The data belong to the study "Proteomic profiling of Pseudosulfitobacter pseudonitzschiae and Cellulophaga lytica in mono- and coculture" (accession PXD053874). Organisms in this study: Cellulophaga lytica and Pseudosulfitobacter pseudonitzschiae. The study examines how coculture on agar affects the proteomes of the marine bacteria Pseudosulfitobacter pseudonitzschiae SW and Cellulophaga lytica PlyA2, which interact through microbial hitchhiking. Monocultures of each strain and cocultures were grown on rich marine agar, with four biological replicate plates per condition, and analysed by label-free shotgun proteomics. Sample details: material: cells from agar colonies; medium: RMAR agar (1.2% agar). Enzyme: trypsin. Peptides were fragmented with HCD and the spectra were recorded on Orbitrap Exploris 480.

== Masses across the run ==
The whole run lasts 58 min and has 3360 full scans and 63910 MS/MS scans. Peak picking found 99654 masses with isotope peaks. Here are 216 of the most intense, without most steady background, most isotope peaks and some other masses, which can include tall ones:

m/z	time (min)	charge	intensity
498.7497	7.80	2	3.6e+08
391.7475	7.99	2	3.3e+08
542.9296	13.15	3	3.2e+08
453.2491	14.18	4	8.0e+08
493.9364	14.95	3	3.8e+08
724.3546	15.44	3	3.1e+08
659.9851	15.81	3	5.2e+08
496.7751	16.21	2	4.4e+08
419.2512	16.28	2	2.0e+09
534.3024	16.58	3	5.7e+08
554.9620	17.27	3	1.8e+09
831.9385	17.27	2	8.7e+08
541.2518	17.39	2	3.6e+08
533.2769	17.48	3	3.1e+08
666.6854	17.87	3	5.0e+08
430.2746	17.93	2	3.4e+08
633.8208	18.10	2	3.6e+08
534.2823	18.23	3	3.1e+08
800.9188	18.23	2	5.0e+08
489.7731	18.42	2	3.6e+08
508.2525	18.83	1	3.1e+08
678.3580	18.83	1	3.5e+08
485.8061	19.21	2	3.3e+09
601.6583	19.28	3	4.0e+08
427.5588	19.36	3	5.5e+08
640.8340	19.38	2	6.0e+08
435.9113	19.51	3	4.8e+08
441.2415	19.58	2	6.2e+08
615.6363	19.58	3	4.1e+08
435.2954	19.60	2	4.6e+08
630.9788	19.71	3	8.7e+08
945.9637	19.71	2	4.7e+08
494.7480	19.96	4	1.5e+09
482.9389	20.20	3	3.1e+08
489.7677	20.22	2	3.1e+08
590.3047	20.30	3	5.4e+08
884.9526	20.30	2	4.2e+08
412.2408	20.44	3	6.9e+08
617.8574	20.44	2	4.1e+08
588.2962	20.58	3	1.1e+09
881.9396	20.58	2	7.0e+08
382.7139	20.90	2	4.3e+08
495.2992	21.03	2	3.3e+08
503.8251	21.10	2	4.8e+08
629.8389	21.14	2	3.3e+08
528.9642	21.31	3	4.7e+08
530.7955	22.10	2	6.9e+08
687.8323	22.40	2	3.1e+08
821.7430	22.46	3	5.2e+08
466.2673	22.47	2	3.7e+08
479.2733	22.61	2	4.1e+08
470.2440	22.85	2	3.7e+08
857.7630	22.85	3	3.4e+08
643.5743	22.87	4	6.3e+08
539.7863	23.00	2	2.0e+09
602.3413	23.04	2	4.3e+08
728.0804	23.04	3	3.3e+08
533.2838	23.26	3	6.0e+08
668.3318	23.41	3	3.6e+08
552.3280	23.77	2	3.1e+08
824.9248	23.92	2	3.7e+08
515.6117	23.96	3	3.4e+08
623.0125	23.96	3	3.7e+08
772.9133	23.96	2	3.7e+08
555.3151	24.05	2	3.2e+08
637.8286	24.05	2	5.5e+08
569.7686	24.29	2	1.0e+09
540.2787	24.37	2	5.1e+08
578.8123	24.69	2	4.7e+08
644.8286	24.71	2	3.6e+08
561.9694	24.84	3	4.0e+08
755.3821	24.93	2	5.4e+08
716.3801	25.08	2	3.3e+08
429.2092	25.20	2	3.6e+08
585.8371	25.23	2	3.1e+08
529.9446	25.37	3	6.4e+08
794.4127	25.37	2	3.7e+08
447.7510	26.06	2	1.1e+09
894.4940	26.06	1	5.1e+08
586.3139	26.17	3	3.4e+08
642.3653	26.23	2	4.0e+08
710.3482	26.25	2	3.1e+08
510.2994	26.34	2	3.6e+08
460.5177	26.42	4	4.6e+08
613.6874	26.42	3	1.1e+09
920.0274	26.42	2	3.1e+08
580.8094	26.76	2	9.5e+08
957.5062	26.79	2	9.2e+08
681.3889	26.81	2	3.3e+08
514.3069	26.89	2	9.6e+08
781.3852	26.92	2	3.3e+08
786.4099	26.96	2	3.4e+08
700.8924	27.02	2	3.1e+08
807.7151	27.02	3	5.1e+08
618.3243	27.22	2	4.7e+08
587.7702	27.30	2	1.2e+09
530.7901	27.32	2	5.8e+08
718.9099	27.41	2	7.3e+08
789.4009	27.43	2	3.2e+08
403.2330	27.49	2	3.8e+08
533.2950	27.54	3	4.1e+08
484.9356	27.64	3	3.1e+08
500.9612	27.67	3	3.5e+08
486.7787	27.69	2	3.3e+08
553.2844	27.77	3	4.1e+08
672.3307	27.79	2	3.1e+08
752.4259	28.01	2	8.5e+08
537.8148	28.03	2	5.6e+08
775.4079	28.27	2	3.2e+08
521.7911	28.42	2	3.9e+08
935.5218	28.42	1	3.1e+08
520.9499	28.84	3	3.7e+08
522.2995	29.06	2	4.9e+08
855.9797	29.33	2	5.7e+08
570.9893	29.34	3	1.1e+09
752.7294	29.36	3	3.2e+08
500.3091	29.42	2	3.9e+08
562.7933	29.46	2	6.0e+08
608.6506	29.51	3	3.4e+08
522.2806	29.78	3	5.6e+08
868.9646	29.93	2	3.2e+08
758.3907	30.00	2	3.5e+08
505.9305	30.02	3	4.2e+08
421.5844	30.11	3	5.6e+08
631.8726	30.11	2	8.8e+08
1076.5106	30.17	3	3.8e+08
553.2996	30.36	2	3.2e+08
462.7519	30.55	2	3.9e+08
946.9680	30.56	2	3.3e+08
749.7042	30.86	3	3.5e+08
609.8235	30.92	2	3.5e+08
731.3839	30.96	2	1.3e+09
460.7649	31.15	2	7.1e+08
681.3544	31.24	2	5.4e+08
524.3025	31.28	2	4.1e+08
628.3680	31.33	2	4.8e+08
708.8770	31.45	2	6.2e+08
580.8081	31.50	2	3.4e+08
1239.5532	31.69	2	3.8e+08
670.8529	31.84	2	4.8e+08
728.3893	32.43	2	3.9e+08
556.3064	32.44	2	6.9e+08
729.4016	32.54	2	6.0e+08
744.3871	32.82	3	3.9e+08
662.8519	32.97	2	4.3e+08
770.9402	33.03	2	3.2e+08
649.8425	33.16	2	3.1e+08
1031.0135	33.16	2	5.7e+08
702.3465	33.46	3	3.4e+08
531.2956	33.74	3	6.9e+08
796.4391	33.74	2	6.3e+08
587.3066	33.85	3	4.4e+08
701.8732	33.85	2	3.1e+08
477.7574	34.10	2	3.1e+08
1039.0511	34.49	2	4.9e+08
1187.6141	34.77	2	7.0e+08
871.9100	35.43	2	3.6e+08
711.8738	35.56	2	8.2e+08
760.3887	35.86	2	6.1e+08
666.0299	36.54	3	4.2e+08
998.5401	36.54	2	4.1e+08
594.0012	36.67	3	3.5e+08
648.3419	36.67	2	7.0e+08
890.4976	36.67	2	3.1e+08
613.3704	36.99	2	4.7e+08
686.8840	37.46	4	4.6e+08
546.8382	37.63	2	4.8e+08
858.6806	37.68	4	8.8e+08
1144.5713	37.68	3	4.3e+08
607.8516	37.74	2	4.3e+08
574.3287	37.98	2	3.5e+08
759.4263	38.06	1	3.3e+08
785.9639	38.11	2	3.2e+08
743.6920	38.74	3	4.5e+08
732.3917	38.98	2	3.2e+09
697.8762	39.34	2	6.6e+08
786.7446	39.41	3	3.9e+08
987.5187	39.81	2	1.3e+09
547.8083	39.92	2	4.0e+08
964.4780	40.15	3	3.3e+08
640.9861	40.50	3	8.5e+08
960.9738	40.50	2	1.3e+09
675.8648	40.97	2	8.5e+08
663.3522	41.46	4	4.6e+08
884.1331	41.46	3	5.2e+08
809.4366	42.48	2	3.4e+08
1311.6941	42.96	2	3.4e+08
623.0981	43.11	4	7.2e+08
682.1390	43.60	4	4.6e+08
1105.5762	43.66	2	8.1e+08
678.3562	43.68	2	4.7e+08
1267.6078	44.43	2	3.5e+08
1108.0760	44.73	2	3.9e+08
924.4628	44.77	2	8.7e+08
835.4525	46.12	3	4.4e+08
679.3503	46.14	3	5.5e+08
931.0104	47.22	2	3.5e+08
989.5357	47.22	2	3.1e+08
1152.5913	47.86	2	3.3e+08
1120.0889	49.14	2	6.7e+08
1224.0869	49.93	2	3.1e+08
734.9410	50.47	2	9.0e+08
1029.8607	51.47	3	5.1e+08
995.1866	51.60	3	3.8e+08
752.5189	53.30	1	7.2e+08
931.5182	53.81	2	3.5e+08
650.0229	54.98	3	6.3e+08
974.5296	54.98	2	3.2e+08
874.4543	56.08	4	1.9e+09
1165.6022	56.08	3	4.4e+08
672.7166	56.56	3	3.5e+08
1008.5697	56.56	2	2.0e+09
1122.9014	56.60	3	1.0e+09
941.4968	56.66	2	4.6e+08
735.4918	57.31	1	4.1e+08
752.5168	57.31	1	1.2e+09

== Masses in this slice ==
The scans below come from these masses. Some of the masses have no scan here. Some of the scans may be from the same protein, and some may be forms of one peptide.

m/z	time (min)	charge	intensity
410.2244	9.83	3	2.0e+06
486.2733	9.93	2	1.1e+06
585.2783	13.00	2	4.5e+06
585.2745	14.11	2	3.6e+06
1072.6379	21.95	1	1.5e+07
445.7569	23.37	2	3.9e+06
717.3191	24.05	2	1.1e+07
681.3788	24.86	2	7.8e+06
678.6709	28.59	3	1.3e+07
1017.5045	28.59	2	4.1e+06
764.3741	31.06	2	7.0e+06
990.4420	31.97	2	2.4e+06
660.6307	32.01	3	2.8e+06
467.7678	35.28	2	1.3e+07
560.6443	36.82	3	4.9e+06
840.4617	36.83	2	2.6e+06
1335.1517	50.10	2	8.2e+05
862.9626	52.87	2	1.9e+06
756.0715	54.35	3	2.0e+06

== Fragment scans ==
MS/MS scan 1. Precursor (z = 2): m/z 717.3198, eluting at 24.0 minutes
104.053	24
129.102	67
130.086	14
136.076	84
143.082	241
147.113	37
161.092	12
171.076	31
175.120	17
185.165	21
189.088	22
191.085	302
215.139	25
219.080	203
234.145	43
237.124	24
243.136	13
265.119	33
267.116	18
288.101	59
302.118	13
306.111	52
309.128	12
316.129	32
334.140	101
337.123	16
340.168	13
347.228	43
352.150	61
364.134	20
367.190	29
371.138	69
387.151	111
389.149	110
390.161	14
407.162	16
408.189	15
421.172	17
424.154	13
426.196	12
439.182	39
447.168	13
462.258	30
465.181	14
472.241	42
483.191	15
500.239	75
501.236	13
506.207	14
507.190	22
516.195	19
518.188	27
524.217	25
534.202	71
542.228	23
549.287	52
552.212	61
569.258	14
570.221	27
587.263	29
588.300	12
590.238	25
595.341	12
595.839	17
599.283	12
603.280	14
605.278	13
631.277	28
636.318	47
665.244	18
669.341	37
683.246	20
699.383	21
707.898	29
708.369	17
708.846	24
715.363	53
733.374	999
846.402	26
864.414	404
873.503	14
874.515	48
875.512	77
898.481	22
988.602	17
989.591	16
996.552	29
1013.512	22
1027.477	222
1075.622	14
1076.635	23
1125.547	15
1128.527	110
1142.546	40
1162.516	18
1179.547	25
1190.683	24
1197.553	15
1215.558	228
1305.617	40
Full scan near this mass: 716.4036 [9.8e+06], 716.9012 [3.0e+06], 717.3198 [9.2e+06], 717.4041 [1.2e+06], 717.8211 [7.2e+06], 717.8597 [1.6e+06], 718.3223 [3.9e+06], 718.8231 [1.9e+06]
Assignment: SMSTYMPSSDISK (99%)
From: FAD:protein FMN transferase (Celly_0623, F0RB56)
Identified fragments: 733.37 y7, 864.41 y8, 191.09 a2, 1215.56 y11, 1027.48 y9, 219.08 b2, 387.15 PSSD internal, 389.15 b4-18, 1128.53 y10, 334.14 STY-18 internal, 136.08 Y immonium, 500.24 PSSDI internal, 129.10 y1-18, 552.21 b5-18, 352.15 STY internal, 288.10 b3-18, 715.36 y7-18, 306.11 b3, 549.29 y5, 636.32 y6, 234.15 y2, 347.23 y3, 147.11 y1, 265.12 TY internal, 171.08 ST-18 internal, 462.26 y4, 367.19 y7^2, 587.26 PSSDIS internal, 570.22 b5, 846.40 y8-18, 237.12 TY-28 internal, 104.05 M immonium, 542.23 a5, 189.09 ST internal, 407.16 b4, 483.19 MSTY internal, 1197.55 y11-18, 130.09 y1-17, 161.09 ST-28 internal

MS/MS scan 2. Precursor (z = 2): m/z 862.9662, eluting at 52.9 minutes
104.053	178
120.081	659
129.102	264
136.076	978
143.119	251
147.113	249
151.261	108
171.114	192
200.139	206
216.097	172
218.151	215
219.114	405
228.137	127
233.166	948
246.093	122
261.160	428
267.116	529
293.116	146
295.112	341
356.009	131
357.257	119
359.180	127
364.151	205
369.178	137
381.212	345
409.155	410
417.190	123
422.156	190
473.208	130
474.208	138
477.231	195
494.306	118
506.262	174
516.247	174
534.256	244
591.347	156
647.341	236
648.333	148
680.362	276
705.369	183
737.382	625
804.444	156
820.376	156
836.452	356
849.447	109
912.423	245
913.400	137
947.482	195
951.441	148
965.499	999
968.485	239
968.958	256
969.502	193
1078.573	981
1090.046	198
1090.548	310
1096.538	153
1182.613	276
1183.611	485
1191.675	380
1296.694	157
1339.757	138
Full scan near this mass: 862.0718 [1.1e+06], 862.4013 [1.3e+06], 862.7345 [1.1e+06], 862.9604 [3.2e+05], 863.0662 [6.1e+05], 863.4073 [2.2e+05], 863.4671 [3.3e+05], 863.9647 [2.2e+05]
Assignment: GITDFLIEVGGEIYAK (90%)
From: FAD:protein FMN transferase (Celly_0623, F0RB56)
Identified fragments: 965.50 y9, 1078.57 y10, 136.08 Y immonium, 233.17 FL-28 internal, 120.08 F immonium, 737.38 y7, 261.16 FL internal, 1191.68 y11, 836.45 y8, 381.21 y3, 680.36 y6, 129.10 y1-18, 143.12 a2, 147.11 y1, 534.26 b5, 647.34 b6, 218.15 y2, 200.14 y2-18, 364.15 TDF internal, 947.48 y9-18, 171.11 b2, 516.25 b5-18, 506.26 a5, 369.18 b4-18, 494.31 y4

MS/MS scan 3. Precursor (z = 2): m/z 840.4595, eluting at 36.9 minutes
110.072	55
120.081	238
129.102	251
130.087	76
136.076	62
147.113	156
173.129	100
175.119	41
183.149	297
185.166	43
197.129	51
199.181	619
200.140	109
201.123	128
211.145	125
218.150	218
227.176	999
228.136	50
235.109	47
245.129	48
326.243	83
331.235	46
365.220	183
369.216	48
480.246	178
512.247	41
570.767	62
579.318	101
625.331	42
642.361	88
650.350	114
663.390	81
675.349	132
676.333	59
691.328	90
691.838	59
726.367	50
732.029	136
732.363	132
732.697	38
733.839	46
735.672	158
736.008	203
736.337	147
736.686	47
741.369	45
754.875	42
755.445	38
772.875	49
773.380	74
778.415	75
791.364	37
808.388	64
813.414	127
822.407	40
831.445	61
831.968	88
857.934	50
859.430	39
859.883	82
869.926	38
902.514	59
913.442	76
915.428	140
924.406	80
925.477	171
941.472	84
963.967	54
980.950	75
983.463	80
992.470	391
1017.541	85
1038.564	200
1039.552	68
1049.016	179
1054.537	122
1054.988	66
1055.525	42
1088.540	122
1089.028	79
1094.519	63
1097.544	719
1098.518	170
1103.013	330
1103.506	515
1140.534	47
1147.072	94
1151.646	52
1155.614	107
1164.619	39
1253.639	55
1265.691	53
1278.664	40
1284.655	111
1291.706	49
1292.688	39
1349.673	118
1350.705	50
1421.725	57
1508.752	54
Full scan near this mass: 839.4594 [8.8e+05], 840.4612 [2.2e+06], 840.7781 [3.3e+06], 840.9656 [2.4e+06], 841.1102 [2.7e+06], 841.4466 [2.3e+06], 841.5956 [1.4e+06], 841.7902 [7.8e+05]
Assignment: KANTNILFDFNAIAK (99%)
From: FAD:protein FMN transferase (Celly_0623, F0RB56)
Identified fragments: 129.10 y1-18, 120.08 F immonium, 218.15 y2, 1038.56 y9, 925.48 y8, 147.11 y1, 675.35 b12^2, 201.12 y2-17, 1349.67 b12, 200.14 b2, 642.36 b6, 1017.54 b9, 663.39 y6, 130.09 y1-17, 778.42 y7, 831.45 precursor-18^2, 902.51 b8, 1265.69 y11, 1151.65 y10, 369.22 b7-18^2, 331.24 y3, 625.33 b6-17, 512.25 b5-17, 1278.66 b11, 1164.62 b10, 755.45 b7

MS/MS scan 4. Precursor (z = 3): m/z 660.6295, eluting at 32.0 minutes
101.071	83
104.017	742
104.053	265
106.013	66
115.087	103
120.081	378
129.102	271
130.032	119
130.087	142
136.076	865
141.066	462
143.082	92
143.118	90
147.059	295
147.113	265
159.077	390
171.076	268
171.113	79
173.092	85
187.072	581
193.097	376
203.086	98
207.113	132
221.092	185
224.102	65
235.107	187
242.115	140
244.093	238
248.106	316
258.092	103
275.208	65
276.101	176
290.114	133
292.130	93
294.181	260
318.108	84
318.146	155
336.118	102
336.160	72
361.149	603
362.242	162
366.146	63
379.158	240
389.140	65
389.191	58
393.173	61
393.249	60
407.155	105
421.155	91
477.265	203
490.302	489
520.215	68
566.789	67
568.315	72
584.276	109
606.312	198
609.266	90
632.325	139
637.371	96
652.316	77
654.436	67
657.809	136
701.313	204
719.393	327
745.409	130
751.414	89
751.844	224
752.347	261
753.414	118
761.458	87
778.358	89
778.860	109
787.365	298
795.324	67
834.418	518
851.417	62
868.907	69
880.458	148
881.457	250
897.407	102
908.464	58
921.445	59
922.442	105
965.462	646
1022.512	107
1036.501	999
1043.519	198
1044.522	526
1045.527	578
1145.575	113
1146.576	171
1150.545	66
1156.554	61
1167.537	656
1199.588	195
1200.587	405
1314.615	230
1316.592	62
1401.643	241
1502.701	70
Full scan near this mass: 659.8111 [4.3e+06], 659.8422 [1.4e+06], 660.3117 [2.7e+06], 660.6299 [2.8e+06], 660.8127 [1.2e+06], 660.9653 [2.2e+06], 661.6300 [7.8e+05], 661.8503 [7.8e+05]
Assignment: ADGYATSFMAMDLEDSKK (99%)
From: FAD:protein FMN transferase (Celly_0623, F0RB56)
Identified fragments: 1036.50 y9, 136.08 Y immonium, 1167.54 y10, 965.46 y8, 187.07 b2, 834.42 y7, 159.08 a2, 120.08 F immonium, 193.10 GY-28 internal, 719.39 y6, 787.37 y14^2, 129.10 y1-18, 147.11 y1, 104.05 M immonium, 752.35 y13^2 iso1, 1401.64 y12, 379.16 a4, 244.09 b3, 1314.62 y11, 751.84 y13^2, 477.27 y4, 606.31 y5, 235.11 YA internal, 221.09 GY internal, 362.24 y3, 130.09 y1-17, 657.81 y11^2, 207.11 YA-28 internal, 778.86 y14-17^2, 584.28 y10^2, 407.16 b4, 336.12 DGY internal, 897.41 y16^2, 203.09 MA internal, 292.13 GYA internal, 778.36 y14-18^2, 173.09 AT internal, 1502.70 y13, 868.91 y15^2, 795.32 b8-18, 389.14 b4-18, 275.21 y2, 366.15 SFM internal

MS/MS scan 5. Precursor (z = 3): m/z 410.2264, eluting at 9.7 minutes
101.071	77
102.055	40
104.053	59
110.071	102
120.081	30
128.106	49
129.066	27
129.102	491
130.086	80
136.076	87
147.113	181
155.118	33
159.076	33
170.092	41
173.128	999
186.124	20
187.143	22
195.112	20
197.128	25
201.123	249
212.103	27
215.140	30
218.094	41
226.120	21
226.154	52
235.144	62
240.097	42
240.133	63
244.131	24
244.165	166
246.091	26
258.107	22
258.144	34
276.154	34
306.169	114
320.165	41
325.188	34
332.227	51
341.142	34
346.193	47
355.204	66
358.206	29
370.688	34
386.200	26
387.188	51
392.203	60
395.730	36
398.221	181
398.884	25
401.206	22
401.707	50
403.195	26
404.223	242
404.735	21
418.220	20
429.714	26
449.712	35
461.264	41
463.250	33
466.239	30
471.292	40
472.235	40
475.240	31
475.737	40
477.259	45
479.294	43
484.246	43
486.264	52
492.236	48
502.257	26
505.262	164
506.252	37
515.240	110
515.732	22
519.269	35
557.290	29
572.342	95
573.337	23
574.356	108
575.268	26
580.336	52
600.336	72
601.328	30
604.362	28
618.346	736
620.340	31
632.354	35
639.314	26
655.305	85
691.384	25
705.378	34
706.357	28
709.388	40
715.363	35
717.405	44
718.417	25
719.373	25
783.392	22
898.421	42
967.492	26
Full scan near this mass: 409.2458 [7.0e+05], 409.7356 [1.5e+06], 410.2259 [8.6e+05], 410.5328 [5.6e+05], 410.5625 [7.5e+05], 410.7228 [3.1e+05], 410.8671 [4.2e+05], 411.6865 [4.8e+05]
Assignment: EKYVHTLNPK (90%)
From: FAD:protein FMN transferase (Celly_0623, F0RB56)
Identified fragments: 129.10 y1-18, 404.22 precursor-18^3, 147.11 y1, 244.17 y2, 110.07 H immonium, 572.34 y5, 136.08 Y immonium, 130.09 y1-17, 355.20 y6^2, 240.13 b2-18, 226.15 y2-18, 486.26 y8^2, 346.19 y6-18^2, 477.26 y8-18^2, 484.25 b8-18^2, 320.17 b5-18^2, 471.29 y4, 709.39 y6, 102.06 a1, 395.73 y7-18^2, 258.14 b2, 325.19 LNP internal, 370.69 b6-18^2, 466.24 HTLN internal, 358.21 y3, 502.26 b4-18, 967.49 b8-18, 639.31 b5-18, 403.20 b3-18, 691.38 y6-18, 404.74 y7^2

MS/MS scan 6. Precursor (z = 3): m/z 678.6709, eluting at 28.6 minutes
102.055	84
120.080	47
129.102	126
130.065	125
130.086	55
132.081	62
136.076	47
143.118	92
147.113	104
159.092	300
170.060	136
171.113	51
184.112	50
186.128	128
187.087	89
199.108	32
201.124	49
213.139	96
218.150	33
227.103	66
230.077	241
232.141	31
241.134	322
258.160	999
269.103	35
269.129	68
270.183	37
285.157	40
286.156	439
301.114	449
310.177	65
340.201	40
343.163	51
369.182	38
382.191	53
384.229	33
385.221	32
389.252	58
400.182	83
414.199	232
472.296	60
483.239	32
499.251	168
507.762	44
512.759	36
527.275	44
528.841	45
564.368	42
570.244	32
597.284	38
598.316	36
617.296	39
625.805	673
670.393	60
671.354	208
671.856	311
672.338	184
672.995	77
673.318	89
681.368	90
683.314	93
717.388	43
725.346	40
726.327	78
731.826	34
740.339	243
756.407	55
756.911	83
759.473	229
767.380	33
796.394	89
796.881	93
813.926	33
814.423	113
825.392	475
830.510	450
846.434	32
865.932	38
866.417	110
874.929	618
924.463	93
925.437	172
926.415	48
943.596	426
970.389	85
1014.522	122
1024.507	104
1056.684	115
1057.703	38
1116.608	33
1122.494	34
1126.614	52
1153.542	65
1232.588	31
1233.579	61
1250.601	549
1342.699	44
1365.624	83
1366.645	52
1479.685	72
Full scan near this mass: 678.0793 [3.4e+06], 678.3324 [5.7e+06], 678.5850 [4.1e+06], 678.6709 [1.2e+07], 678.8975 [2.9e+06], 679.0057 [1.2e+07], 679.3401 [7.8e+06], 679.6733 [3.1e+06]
Assignment: WVVGINDPEVEDRTNYK (99%)
From: FAD:protein FMN transferase (Celly_0623, F0RB56)
Identified fragments: 258.16 a2, 625.81 y10^2, 874.93 y15^2, 1250.60 y10, 825.39 y14^2, 286.16 b2, 159.09 W immonium, 740.34 y12^2, 925.44 y7, 129.10 y1-18, 866.42 y15-17^2, 1024.51 y8, 147.11 y1, 683.31 y11^2, 924.46 y16^2, 796.88 y13^2, 143.12 GI-28 internal, 681.37 y5, 796.39 y6, 102.06 E immonium, 400.18 GIND internal, 1365.62 y11, 673.00 precursor-17^3, 1479.69 y12, 227.10 PE internal, 310.18 y2, 1153.54 y9, 1233.58 y10-17, 130.09 y1-17, 343.16 IND internal, 171.11 GI internal, 136.08 Y immonium, 285.16 GIN internal, 617.30 y10-17^2, 270.18 VGI internal, 512.76 y8^2, 731.83 y12-17^2, 767.38 b7-17, 199.11 PE-28 internal, 385.22 b3, 570.24 PEVED internal, 1232.59 y10-18
Likely co-fragmented peptide: DNALLASGLLNKK/2 at m/z 678.90, with 230.08 b2, 301.11 b3, 389.25 y3, 414.20 b4, 598.32 b6, 759.47 y7, 830.51 y8, 943.60 y9, 1056.68 y10

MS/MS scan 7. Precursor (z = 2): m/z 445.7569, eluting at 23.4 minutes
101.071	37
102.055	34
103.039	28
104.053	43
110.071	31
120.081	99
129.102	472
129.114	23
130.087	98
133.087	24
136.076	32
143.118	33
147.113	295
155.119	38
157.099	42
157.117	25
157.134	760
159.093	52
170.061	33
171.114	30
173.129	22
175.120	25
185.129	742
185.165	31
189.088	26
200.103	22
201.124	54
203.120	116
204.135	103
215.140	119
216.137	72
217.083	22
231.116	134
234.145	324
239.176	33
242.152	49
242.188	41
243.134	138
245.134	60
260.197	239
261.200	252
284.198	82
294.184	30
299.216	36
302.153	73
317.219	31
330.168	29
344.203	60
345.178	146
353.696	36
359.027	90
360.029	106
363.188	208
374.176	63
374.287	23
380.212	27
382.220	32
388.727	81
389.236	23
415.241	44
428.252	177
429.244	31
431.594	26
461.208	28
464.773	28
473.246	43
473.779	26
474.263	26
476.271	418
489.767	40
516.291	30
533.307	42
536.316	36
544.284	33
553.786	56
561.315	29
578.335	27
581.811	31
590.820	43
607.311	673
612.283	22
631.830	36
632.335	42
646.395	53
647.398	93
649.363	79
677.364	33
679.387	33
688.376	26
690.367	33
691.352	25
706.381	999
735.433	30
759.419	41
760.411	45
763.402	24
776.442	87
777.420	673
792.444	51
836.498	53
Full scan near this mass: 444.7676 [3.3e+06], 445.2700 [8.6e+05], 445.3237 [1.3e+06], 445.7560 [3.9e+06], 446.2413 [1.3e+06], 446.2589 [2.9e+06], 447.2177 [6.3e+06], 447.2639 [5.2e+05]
Assignment: LAVMLESK (99%)
From: FAD:protein FMN transferase (Celly_0623, F0RB56)
Identified fragments: 706.38 y6, 157.13 a2, 185.13 b2, 607.31 y5, 777.42 y7, 129.10 y1-18, 476.27 y4, 234.15 y2, 147.11 y1, 363.19 y3, 345.18 y3-18, 243.13 LE internal, 231.12 VM internal, 215.14 LE-28 internal, 203.12 VM-28 internal, 130.09 y1-17, 284.20 b3, 302.15 AVM internal, 216.14 y2-18, 374.18 MLE internal, 245.13 ML internal, 344.20 VML internal, 415.24 b4, 104.05 M immonium, 473.25 VMLE internal, 353.70 y6^2, 102.06 E immonium, 143.12 AV-28 internal, 171.11 AV internal, 330.17 LES internal, 461.21 MLES internal, 380.21 y7-18^2, 688.38 y6-18, 189.09 ES-28 internal, 217.08 ES internal

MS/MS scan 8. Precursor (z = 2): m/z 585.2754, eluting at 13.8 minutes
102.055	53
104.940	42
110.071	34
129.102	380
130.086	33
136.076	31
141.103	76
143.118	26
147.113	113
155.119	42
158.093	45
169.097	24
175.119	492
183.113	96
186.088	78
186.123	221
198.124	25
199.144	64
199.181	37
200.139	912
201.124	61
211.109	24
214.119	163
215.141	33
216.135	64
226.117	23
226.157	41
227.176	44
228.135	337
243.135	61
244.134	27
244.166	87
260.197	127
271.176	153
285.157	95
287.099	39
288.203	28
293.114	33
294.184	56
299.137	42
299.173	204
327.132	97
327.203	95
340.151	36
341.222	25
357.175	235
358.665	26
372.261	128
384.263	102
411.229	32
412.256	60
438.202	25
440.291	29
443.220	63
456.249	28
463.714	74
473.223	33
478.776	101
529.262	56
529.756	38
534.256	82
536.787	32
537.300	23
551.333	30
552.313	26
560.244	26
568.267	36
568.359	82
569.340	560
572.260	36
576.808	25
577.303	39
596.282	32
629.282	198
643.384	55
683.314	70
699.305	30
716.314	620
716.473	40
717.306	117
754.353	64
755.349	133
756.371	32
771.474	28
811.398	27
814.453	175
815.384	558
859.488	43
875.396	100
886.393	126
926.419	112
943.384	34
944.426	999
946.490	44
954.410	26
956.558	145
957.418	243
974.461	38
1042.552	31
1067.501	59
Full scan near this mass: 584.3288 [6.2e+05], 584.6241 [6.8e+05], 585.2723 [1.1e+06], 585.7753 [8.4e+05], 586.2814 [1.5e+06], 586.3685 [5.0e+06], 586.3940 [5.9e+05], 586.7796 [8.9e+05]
Assignment: NVAMASSGNYR (90%)
From: FAD:protein FMN transferase (Celly_0623, F0RB56)
Identified fragments: 175.12 y1, 186.12 a2, 214.12 b2, 285.16 b3, 683.31 y6, 754.35 y7, 158.09 y1-17, 596.28 y5, 136.08 Y immonium

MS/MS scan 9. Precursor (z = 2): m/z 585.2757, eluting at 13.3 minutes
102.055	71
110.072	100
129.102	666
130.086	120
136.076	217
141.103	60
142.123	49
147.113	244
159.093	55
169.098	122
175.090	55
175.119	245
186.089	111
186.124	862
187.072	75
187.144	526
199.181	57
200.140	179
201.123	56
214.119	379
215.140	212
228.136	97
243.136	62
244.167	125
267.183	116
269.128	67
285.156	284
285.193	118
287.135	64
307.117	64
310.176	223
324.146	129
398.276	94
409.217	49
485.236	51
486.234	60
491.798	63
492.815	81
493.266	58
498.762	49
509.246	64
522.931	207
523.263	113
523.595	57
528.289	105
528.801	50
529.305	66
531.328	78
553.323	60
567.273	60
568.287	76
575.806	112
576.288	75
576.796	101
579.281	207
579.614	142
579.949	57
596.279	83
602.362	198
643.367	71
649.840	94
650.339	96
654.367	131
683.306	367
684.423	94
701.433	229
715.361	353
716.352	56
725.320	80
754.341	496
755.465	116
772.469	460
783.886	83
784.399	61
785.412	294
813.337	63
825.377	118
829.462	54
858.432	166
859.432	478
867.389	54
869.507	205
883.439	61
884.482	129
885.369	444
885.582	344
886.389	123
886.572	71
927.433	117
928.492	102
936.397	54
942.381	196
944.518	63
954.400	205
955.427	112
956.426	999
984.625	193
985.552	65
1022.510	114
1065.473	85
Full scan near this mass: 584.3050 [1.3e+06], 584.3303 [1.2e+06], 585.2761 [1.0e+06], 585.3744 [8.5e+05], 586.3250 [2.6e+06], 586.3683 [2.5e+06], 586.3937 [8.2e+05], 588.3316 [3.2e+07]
Same precursor as scan 8. The peaks in common include that scan's b2, b3, y1, y5, y6 and y7.
Assignment: NVAMASSGNYR (99%)
From: FAD:protein FMN transferase (Celly_0623, F0RB56)
Identified fragments: 956.43 y9, 186.12 a2, 754.34 y7, 214.12 b2, 683.31 y6, 285.16 b3, 175.12 y1, 136.08 Y immonium, 596.28 y5, 509.25 y4
Likely co-fragmented peptide: GKVIAVAIKDR/2 at m/z 585.37, with 285.19 b3, 398.28 b4, 531.33 y4, 602.36 y5, 701.43 y6, 772.47 y7, 984.63 y9

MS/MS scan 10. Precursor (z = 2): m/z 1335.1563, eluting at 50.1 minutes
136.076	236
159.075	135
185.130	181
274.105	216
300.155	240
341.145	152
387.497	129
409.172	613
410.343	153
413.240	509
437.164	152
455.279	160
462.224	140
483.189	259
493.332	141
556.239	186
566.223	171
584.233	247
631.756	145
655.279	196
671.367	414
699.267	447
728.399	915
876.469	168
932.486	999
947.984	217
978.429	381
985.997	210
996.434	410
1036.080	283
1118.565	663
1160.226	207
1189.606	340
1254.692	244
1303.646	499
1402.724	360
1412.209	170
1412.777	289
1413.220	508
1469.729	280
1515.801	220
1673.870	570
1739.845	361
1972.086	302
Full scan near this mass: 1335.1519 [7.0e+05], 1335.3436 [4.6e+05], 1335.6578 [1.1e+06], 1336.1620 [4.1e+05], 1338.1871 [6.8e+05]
Assignment: TDGYFDPTVGTLVNAWGFGPGEQIK (99%)
From: FAD:protein FMN transferase (Celly_0623, F0RB56)
Identified fragments: 932.49 y9, 728.40 y7, 1118.57 y10, 409.17 a4, 1673.87 y16, 1303.65 y12, 699.27 b6, 671.37 y6, 996.43 b9, 978.43 b9-18, 1402.72 y13, 1189.61 y11, 483.19 DGYF internal, 584.23 b5, 136.08 Y immonium, 1515.80 y14, 274.11 b3, 556.24 a5, 566.22 b5-18, 341.15 GPGE internal, 437.16 b4

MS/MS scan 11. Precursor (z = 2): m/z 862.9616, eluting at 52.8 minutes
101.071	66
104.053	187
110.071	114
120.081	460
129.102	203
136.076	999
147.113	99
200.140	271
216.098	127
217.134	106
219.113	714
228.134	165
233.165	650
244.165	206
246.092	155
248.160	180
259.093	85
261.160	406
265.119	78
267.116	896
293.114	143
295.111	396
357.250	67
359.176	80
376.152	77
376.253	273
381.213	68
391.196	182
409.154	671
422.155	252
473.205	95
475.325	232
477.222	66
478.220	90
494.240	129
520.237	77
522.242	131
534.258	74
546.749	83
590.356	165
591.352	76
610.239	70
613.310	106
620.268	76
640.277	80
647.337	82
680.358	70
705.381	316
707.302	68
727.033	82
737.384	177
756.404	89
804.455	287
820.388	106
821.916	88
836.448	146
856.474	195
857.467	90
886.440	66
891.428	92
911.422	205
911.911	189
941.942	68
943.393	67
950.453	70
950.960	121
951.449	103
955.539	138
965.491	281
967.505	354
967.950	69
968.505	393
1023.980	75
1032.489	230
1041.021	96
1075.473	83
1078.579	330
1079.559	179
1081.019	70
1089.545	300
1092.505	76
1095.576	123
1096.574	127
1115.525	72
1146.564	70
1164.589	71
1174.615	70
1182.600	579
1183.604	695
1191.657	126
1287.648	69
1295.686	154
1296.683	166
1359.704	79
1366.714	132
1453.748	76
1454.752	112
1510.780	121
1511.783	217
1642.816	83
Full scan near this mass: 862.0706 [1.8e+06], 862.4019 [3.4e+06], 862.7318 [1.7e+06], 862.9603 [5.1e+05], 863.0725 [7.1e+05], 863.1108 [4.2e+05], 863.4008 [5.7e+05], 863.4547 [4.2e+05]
Same precursor as scan 2 and at about the same time. Recurring here: that scan's y1, y3, y6, y7, y8, y9, y10 and y11.
Assignment: GITDFLIEVGGEIYAK (99%)
From: FAD:protein FMN transferase (Celly_0623, F0RB56)
Identified fragments: 136.08 Y immonium, 120.08 F immonium, 1078.58 y10, 965.49 y9, 200.14 y2-18, 244.17 a3, 129.10 y1-18, 737.38 y7, 836.45 y8, 1191.66 y11, 1454.75 y13 iso1, 147.11 y1, 647.34 b6, 1453.75 y13, 534.26 b5, 680.36 y6, 1174.62 y11-17, 381.21 y3
Likely co-fragmented peptide: YMNLYEEMGSAISQYVDDVKTK/3 at m/z 862.07, with 248.16 y2, 295.11 b2, 376.25 y3, 409.15 b3, 475.33 y4, 705.38 y6, 967.51 y8, 1182.60 y10, 1295.69 y11, 1366.71 y12, 1510.78 y14

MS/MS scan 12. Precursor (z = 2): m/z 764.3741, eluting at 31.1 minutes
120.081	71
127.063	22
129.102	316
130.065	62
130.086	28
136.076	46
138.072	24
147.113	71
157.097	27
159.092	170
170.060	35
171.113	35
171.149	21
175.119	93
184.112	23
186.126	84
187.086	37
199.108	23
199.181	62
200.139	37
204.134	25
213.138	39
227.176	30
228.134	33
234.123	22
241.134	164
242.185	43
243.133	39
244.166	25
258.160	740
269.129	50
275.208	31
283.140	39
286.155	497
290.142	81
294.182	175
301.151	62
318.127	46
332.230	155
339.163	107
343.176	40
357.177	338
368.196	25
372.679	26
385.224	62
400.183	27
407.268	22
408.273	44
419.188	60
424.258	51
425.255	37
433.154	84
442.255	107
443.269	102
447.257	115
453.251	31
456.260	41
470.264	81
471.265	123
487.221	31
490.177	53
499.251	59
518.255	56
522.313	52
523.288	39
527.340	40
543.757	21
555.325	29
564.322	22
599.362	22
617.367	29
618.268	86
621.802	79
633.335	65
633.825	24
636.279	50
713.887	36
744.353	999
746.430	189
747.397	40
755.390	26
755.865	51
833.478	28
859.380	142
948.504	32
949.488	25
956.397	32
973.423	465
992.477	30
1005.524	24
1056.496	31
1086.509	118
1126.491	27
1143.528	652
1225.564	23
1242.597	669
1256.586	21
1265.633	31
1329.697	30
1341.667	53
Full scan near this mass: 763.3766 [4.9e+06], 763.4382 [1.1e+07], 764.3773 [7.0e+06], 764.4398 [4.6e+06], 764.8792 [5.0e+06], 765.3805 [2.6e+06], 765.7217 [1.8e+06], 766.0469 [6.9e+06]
Compared with scan 6, this peptide measures about 506.26 Da lighter. The peaks in common include scan 6's b2 and b3. Shifted by that mass, divided by the ion's charge: that scan's y7 to 419.19 (y3 here), y8 to 518.26 (y4 here), y10 to 744.35 (y6 here), y10^2 to 372.68 (y6^2 here), y11 to 859.38 (y7 here).
Assignment: WVVGINDPEVEDR (99%)
From: FAD:protein FMN transferase (Celly_0623, F0RB56)
Identified fragments: 744.35 y6, 258.16 a2, 1242.60 y11, 1143.53 y10, 286.16 b2, 973.42 y8, 129.10 VG-28 internal, 159.09 W immonium, 859.38 y7, 1086.51 y9, 175.12 y1, 621.80 y11^2, 385.22 b3, 419.19 y3, 518.26 y4, 1341.67 y12, 755.87 precursor-17^2, 200.14 IN-28 internal, 171.11 GI internal, 228.13 IN internal, 956.40 y8-17, 992.48 b9-18, 555.33 b5, 400.18 GIND internal, 157.10 VG internal, 372.68 y6^2, 1225.56 y11-17, 543.76 y9^2

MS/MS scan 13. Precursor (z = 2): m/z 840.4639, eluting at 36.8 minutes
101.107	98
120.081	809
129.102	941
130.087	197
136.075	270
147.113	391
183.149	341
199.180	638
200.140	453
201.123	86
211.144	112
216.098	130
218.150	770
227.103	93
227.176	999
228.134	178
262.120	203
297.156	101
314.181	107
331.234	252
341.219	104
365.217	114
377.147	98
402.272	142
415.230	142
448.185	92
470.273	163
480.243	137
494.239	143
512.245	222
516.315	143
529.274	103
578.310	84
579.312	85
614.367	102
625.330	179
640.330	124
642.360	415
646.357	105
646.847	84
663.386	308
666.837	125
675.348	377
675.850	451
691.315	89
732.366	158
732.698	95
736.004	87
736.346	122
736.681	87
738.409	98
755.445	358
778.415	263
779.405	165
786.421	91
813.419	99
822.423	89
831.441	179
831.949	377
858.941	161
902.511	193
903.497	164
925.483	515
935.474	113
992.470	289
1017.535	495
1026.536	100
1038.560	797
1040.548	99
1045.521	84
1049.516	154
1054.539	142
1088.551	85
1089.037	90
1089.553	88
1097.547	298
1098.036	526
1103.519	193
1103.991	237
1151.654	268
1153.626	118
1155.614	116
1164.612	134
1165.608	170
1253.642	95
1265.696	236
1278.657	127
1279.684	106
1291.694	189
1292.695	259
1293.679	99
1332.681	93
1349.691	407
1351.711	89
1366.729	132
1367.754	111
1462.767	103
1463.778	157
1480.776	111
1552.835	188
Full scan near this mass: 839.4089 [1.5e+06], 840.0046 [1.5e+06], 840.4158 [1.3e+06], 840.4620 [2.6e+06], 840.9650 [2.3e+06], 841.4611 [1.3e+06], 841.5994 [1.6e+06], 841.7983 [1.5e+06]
The same precursor as scan 3 and at about the same time. The peaks in common include scan 3's y2, y3, y6, y7, y8, y9, y10 and y11.
Assignment: KANTNILFDFNAIAK (99%)
From: FAD:protein FMN transferase (Celly_0623, F0RB56)
Identified fragments: 227.18 IL internal, 129.10 y1-18, 120.08 F immonium, 1038.56 y9, 218.15 y2, 199.18 IL-28 internal, 925.48 y8, 1017.54 b9, 200.14 b2, 675.85 b12^2 iso1, 642.36 b6, 1349.69 b12, 147.11 y1, 831.95 precursor-17^2, 675.35 b12^2, 755.45 b7, 663.39 y6, 1151.65 y10, 778.42 y7, 331.23 y3, 1265.70 y11, 512.25 b5-17, 262.12 FN internal, 130.09 y1-17, 902.51 b8, 625.33 b6-17, 831.44 precursor-18^2, 228.13 NI internal, 1165.61 b10 iso1, 732.37 y13-17^2, 1463.78 y13-17, 516.32 y5, 402.27 y4, 415.23 b4, 1164.61 b10, 1366.73 y12, 216.10 NT internal, 1278.66 b11, 666.84 b12-17^2, 1480.78 y13, 314.18 b3, 646.36 y6-17, 341.22 NIL internal, 529.27 b5, 1462.77 b13, 614.37 a6, 297.16 b3-17, 738.41 b7-17, 377.15 DFN internal, 101.11 a1, 1332.68 b12-17, 448.19 DFNA internal, 201.12 y2-17

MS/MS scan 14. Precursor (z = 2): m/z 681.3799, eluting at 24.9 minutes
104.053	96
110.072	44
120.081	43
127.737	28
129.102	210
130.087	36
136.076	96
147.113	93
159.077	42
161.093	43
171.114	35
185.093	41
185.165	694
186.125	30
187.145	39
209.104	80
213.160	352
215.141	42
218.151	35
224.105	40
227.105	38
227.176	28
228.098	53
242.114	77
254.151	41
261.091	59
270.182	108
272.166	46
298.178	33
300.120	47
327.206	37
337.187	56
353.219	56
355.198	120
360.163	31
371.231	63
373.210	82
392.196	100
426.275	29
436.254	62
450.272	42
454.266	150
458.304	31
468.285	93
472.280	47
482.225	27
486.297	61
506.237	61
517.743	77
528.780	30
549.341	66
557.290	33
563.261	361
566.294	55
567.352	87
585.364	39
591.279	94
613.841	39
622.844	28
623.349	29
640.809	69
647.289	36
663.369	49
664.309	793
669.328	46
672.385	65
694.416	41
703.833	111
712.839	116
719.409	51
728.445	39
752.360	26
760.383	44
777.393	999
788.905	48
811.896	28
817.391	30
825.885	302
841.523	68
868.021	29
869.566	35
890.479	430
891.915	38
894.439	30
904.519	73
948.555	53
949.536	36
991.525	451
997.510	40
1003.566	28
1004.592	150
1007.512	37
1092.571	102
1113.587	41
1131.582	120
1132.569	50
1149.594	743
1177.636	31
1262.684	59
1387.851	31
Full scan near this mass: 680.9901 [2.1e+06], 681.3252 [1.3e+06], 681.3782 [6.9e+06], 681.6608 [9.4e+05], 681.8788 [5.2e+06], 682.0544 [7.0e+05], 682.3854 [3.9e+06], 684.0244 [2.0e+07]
Assignment: VLGTTIITGNC[+71.0371]AK (90%)
From: FAD:protein FMN transferase (Celly_0623, F0RB56)
Identified fragments: 777.39 y7, 664.31 y6, 1149.59 y11, 185.17 a2, 991.53 y9, 890.48 y8, 563.26 y5, 213.16 b2, 129.10 y1-18, 454.27 b5-18, 1131.58 y11-18, 270.18 b3, 1092.57 y10, 392.20 y3, 147.11 y1, 567.35 b6-18, 373.21 LGTT internal, 371.23 b4, 506.24 y4, 1262.68 y12, 353.22 b4-18, 566.29 y11-18^2, 1132.57 y11-17, 472.28 b5, 215.14 TI internal, 159.08 GT internal, 585.36 b6, 187.15 TI-28 internal, 647.29 y6-17, 130.09 y1-17, 218.15 y2, 171.11 LG internal, 623.35 y12-18^2 iso1, 227.18 II internal, 622.84 y12-18^2

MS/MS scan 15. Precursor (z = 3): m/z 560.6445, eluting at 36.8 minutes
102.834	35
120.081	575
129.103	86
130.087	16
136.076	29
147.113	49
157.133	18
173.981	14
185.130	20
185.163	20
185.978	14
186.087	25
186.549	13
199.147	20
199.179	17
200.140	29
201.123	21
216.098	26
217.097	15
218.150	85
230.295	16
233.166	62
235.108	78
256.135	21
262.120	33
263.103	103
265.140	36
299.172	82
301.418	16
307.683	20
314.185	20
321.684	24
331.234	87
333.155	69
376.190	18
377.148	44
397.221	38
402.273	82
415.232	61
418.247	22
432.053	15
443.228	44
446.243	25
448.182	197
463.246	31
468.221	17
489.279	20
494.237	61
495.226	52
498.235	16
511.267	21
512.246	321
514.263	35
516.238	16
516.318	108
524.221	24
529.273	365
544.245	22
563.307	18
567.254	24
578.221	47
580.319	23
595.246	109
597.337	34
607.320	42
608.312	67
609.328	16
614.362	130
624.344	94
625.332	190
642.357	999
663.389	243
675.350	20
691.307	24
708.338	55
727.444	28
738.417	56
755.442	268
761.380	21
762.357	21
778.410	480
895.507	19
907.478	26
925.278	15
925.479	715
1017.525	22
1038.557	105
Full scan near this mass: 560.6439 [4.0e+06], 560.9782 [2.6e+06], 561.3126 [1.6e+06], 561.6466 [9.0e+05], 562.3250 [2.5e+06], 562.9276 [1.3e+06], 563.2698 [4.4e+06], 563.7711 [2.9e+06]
The same neutral mass as scan 13, at another charge and at about the same time. Recurring here: scan 13's y2, y3, y4, y5, y6, y7, y8 and y9.
Assignment: KANTNILFDFNAIAK (99%)
From: FAD:protein FMN transferase (Celly_0623, F0RB56)
Identified fragments: 642.36 b6, 925.48 y8, 120.08 F immonium, 778.41 y7, 529.27 b5, 512.25 b5-17, 755.44 b7, 663.39 y6, 448.18 DFNA internal, 625.33 b6-17, 614.36 a6, 516.32 y5, 1038.56 y9, 263.10 FD internal, 624.34 b6-18, 331.23 y3, 129.10 y1-18, 218.15 y2, 402.27 y4, 299.17 NAI internal, 235.11 FD-28 internal, 333.16 FNA internal, 415.23 b4, 738.42 b7-17, 147.11 y1, 443.23 NTNI internal, 377.15 DFN internal, 397.22 b4-18, 265.14 b5^2, 262.12 FN internal, 463.25 y8^2, 200.14 b2, 727.44 a7, 907.48 y8-18, 216.10 NT internal, 446.24 FNAI internal, 186.09 AN internal, 321.68 b6^2, 1017.53 b9, 201.12 y2-17, 256.14 b5-18^2, 511.27 b5-18, 761.38 y7-17, 185.13 AI internal, 314.19 b3, 675.35 b12^2, 157.13 AI-28 internal, 376.19 LFD internal, 130.09 y1-17

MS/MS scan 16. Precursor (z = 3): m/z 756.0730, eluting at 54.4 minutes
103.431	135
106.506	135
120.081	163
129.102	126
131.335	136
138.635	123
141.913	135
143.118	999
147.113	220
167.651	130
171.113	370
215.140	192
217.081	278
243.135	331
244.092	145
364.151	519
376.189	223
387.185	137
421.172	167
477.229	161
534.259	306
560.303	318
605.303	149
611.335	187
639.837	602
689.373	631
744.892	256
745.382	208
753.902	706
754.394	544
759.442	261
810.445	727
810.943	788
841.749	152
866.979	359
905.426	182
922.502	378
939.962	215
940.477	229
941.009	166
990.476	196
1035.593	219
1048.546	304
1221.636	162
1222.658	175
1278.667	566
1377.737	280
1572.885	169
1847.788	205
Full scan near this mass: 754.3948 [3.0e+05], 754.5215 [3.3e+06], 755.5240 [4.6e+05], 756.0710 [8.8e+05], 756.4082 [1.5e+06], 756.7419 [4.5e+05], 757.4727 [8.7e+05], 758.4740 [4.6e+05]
Compared with scan 2, this peptide measures about 541.28 Da heavier. Shared peaks include that scan's b2, b5 and y1. Shifted by that mass: scan 2's y2 to 759.44 (y7 here), y3 to 922.50 (y8 here), y4 to 1035.59 (y9 here), y6 to 1221.64 (y11 here), y7 to 1278.67 (y12 here).
Assignment: GITDFLIEVGGEIYAKGENLK (99%)
From: FAD:protein FMN transferase (Celly_0623, F0RB56)
Identified fragments: 143.12 a2, 810.94 y15^2 iso1, 810.45 y15^2, 753.90 y14^2, 689.37 y13^2, 639.84 y12^2, 1278.67 y12, 364.15 TDF internal, 922.50 y8, 171.11 b2, 866.98 y16^2, 243.14 IE internal, 560.30 y5, 534.26 b5, 1048.55 y19^2, 1377.74 y13, 217.08 TD internal, 759.44 y7, 744.89 y14-18^2, 376.19 DFL internal, 147.11 y1, 1035.59 y9, 745.38 y14-17^2, 215.14 IT internal, 611.34 y11^2, 120.08 F immonium, 1221.64 y11, 244.09 EN internal, 387.19 b4, 129.10 y1-18

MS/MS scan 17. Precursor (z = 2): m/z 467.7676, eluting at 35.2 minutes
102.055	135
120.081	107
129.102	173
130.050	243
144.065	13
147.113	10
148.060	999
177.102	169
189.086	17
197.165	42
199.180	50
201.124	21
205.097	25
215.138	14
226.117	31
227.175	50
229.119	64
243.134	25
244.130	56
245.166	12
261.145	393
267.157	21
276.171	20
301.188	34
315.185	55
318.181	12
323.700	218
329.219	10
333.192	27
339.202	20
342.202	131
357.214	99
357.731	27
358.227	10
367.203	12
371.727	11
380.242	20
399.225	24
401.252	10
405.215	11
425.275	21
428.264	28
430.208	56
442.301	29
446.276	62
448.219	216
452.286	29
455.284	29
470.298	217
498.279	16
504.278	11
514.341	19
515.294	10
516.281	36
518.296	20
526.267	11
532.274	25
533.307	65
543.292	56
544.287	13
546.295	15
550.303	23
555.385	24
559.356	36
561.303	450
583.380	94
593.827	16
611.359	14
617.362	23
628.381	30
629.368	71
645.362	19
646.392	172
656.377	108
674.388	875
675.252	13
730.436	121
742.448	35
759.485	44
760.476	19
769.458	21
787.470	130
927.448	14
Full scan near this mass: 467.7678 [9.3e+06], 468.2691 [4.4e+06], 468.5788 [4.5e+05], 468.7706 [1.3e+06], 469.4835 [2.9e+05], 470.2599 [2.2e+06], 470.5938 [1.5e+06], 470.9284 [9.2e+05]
Assignment: GFKDLLLE (99%)
From: FAD:protein FMN transferase (Celly_0623, F0RB56)
Identified fragments: 148.06 y1, 674.39 b6, 561.30 b5, 261.15 y2, 130.05 y1-18, 470.30 KDLL internal, 448.22 b4, 646.39 a6, 177.10 a2, 102.06 E immonium, 342.20 DLL internal, 787.47 b7, 730.44 y6, 656.38 b6-18, 120.08 F immonium, 357.21 KDL internal, 533.31 a5, 229.12 DL internal, 543.29 b5-18, 430.21 b4-18, 244.13 KD internal, 315.19 b3-18, 199.18 LL-28 internal, 227.18 LL internal, 455.28 DLLL internal, 333.19 b3, 205.10 b2, 243.13 y2-18, 201.12 DL-28 internal, 769.46 b7-18, 276.17 FK internal, 504.28 FKDL internal

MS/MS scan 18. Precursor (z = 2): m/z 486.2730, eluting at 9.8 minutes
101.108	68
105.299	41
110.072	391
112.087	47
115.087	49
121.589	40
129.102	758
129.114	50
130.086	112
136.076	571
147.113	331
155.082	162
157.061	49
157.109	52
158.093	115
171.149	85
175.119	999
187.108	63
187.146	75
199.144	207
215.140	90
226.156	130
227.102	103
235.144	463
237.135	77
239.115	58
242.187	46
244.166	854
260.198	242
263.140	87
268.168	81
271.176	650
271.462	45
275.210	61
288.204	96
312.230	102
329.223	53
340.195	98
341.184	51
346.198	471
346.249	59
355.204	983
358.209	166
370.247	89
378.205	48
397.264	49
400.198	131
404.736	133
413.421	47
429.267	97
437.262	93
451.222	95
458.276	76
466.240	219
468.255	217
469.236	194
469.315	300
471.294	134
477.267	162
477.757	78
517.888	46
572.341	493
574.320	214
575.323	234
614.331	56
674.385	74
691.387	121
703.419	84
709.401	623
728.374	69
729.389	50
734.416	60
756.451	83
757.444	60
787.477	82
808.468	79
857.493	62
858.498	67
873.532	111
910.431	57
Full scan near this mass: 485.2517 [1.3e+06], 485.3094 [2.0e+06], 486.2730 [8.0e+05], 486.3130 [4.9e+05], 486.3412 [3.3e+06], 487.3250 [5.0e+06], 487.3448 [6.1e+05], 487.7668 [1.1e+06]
Relative to scan 5, the neutral mass is about 257.13 Da lighter. Recurring here: that scan's y1, y2, y3, y4, y5, y6, y6^2 and y7^2.
Assignment: YVHTLNPK (90%)
From: FAD:protein FMN transferase (Celly_0623, F0RB56)
Identified fragments: 355.20 y6^2, 244.17 y2, 129.10 y1-18, 709.40 y6, 136.08 Y immonium, 572.34 y5, 346.20 y6-18^2, 235.14 a2, 110.07 H immonium, 147.11 y1, 466.24 HTLN internal, 358.21 y3, 477.27 precursor-18^2, 471.29 y4, 404.74 y7^2, 400.20 b3, 226.16 y2-18, 691.39 y6-18, 130.09 y1-17, 215.14 TL internal, 263.14 b2, 808.47 y7, 477.76 precursor-17^2, 237.14 VH internal, 187.15 TL-28 internal, 728.37 b6, 101.11 K immonium, 239.12 HT internal, 614.33 b5, 341.18 y3-17

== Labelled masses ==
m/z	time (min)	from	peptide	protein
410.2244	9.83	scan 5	EKYVHTLNPK	FAD:protein FMN transferase (F0RB56)
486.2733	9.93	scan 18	YVHTLNPK	FAD:protein FMN transferase (F0RB56)
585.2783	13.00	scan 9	NVAMASSGNYR	FAD:protein FMN transferase (F0RB56)
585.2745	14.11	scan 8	NVAMASSGNYR	FAD:protein FMN transferase (F0RB56)
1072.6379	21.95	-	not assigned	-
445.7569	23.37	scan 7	LAVMLESK	FAD:protein FMN transferase (F0RB56)
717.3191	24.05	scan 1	SMSTYMPSSDISK	FAD:protein FMN transferase (F0RB56)
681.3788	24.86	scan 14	VLGTTIITGNC[+71.0371]AK	FAD:protein FMN transferase (F0RB56)
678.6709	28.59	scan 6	WVVGINDPEVEDRTNYK	FAD:protein FMN transferase (F0RB56)
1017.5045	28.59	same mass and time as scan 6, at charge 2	WVVGINDPEVEDRTNYK	FAD:protein FMN transferase (F0RB56)
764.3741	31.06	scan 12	WVVGINDPEVEDR	FAD:protein FMN transferase (F0RB56)
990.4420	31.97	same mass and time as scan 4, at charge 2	ADGYATSFMAMDLEDSKK	FAD:protein FMN transferase (F0RB56)
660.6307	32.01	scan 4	ADGYATSFMAMDLEDSKK	FAD:protein FMN transferase (F0RB56)
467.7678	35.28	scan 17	GFKDLLLE	FAD:protein FMN transferase (F0RB56)
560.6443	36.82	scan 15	KANTNILFDFNAIAK	FAD:protein FMN transferase (F0RB56)
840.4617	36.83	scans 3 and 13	KANTNILFDFNAIAK	FAD:protein FMN transferase (F0RB56)
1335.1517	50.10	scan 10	TDGYFDPTVGTLVNAWGFGPGEQIK	FAD:protein FMN transferase (F0RB56)
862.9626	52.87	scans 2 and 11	GITDFLIEVGGEIYAK	FAD:protein FMN transferase (F0RB56)
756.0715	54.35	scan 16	GITDFLIEVGGEIYAKGENLK	FAD:protein FMN transferase (F0RB56)

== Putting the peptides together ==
- Scans 1, 2, 3, 4, 5, 6, 7, 8, 9, 10, 11, 12, 13, 14, 15, 16, 17 and 18: 14 peptides of FAD:protein FMN transferase (Celly_0623, F0RB56). These scans cover residues 72-84, 112-136, 164-178, 185-213, 218-234, 241-251, 261-270, 279-309 and 337-344 of its 344 residues.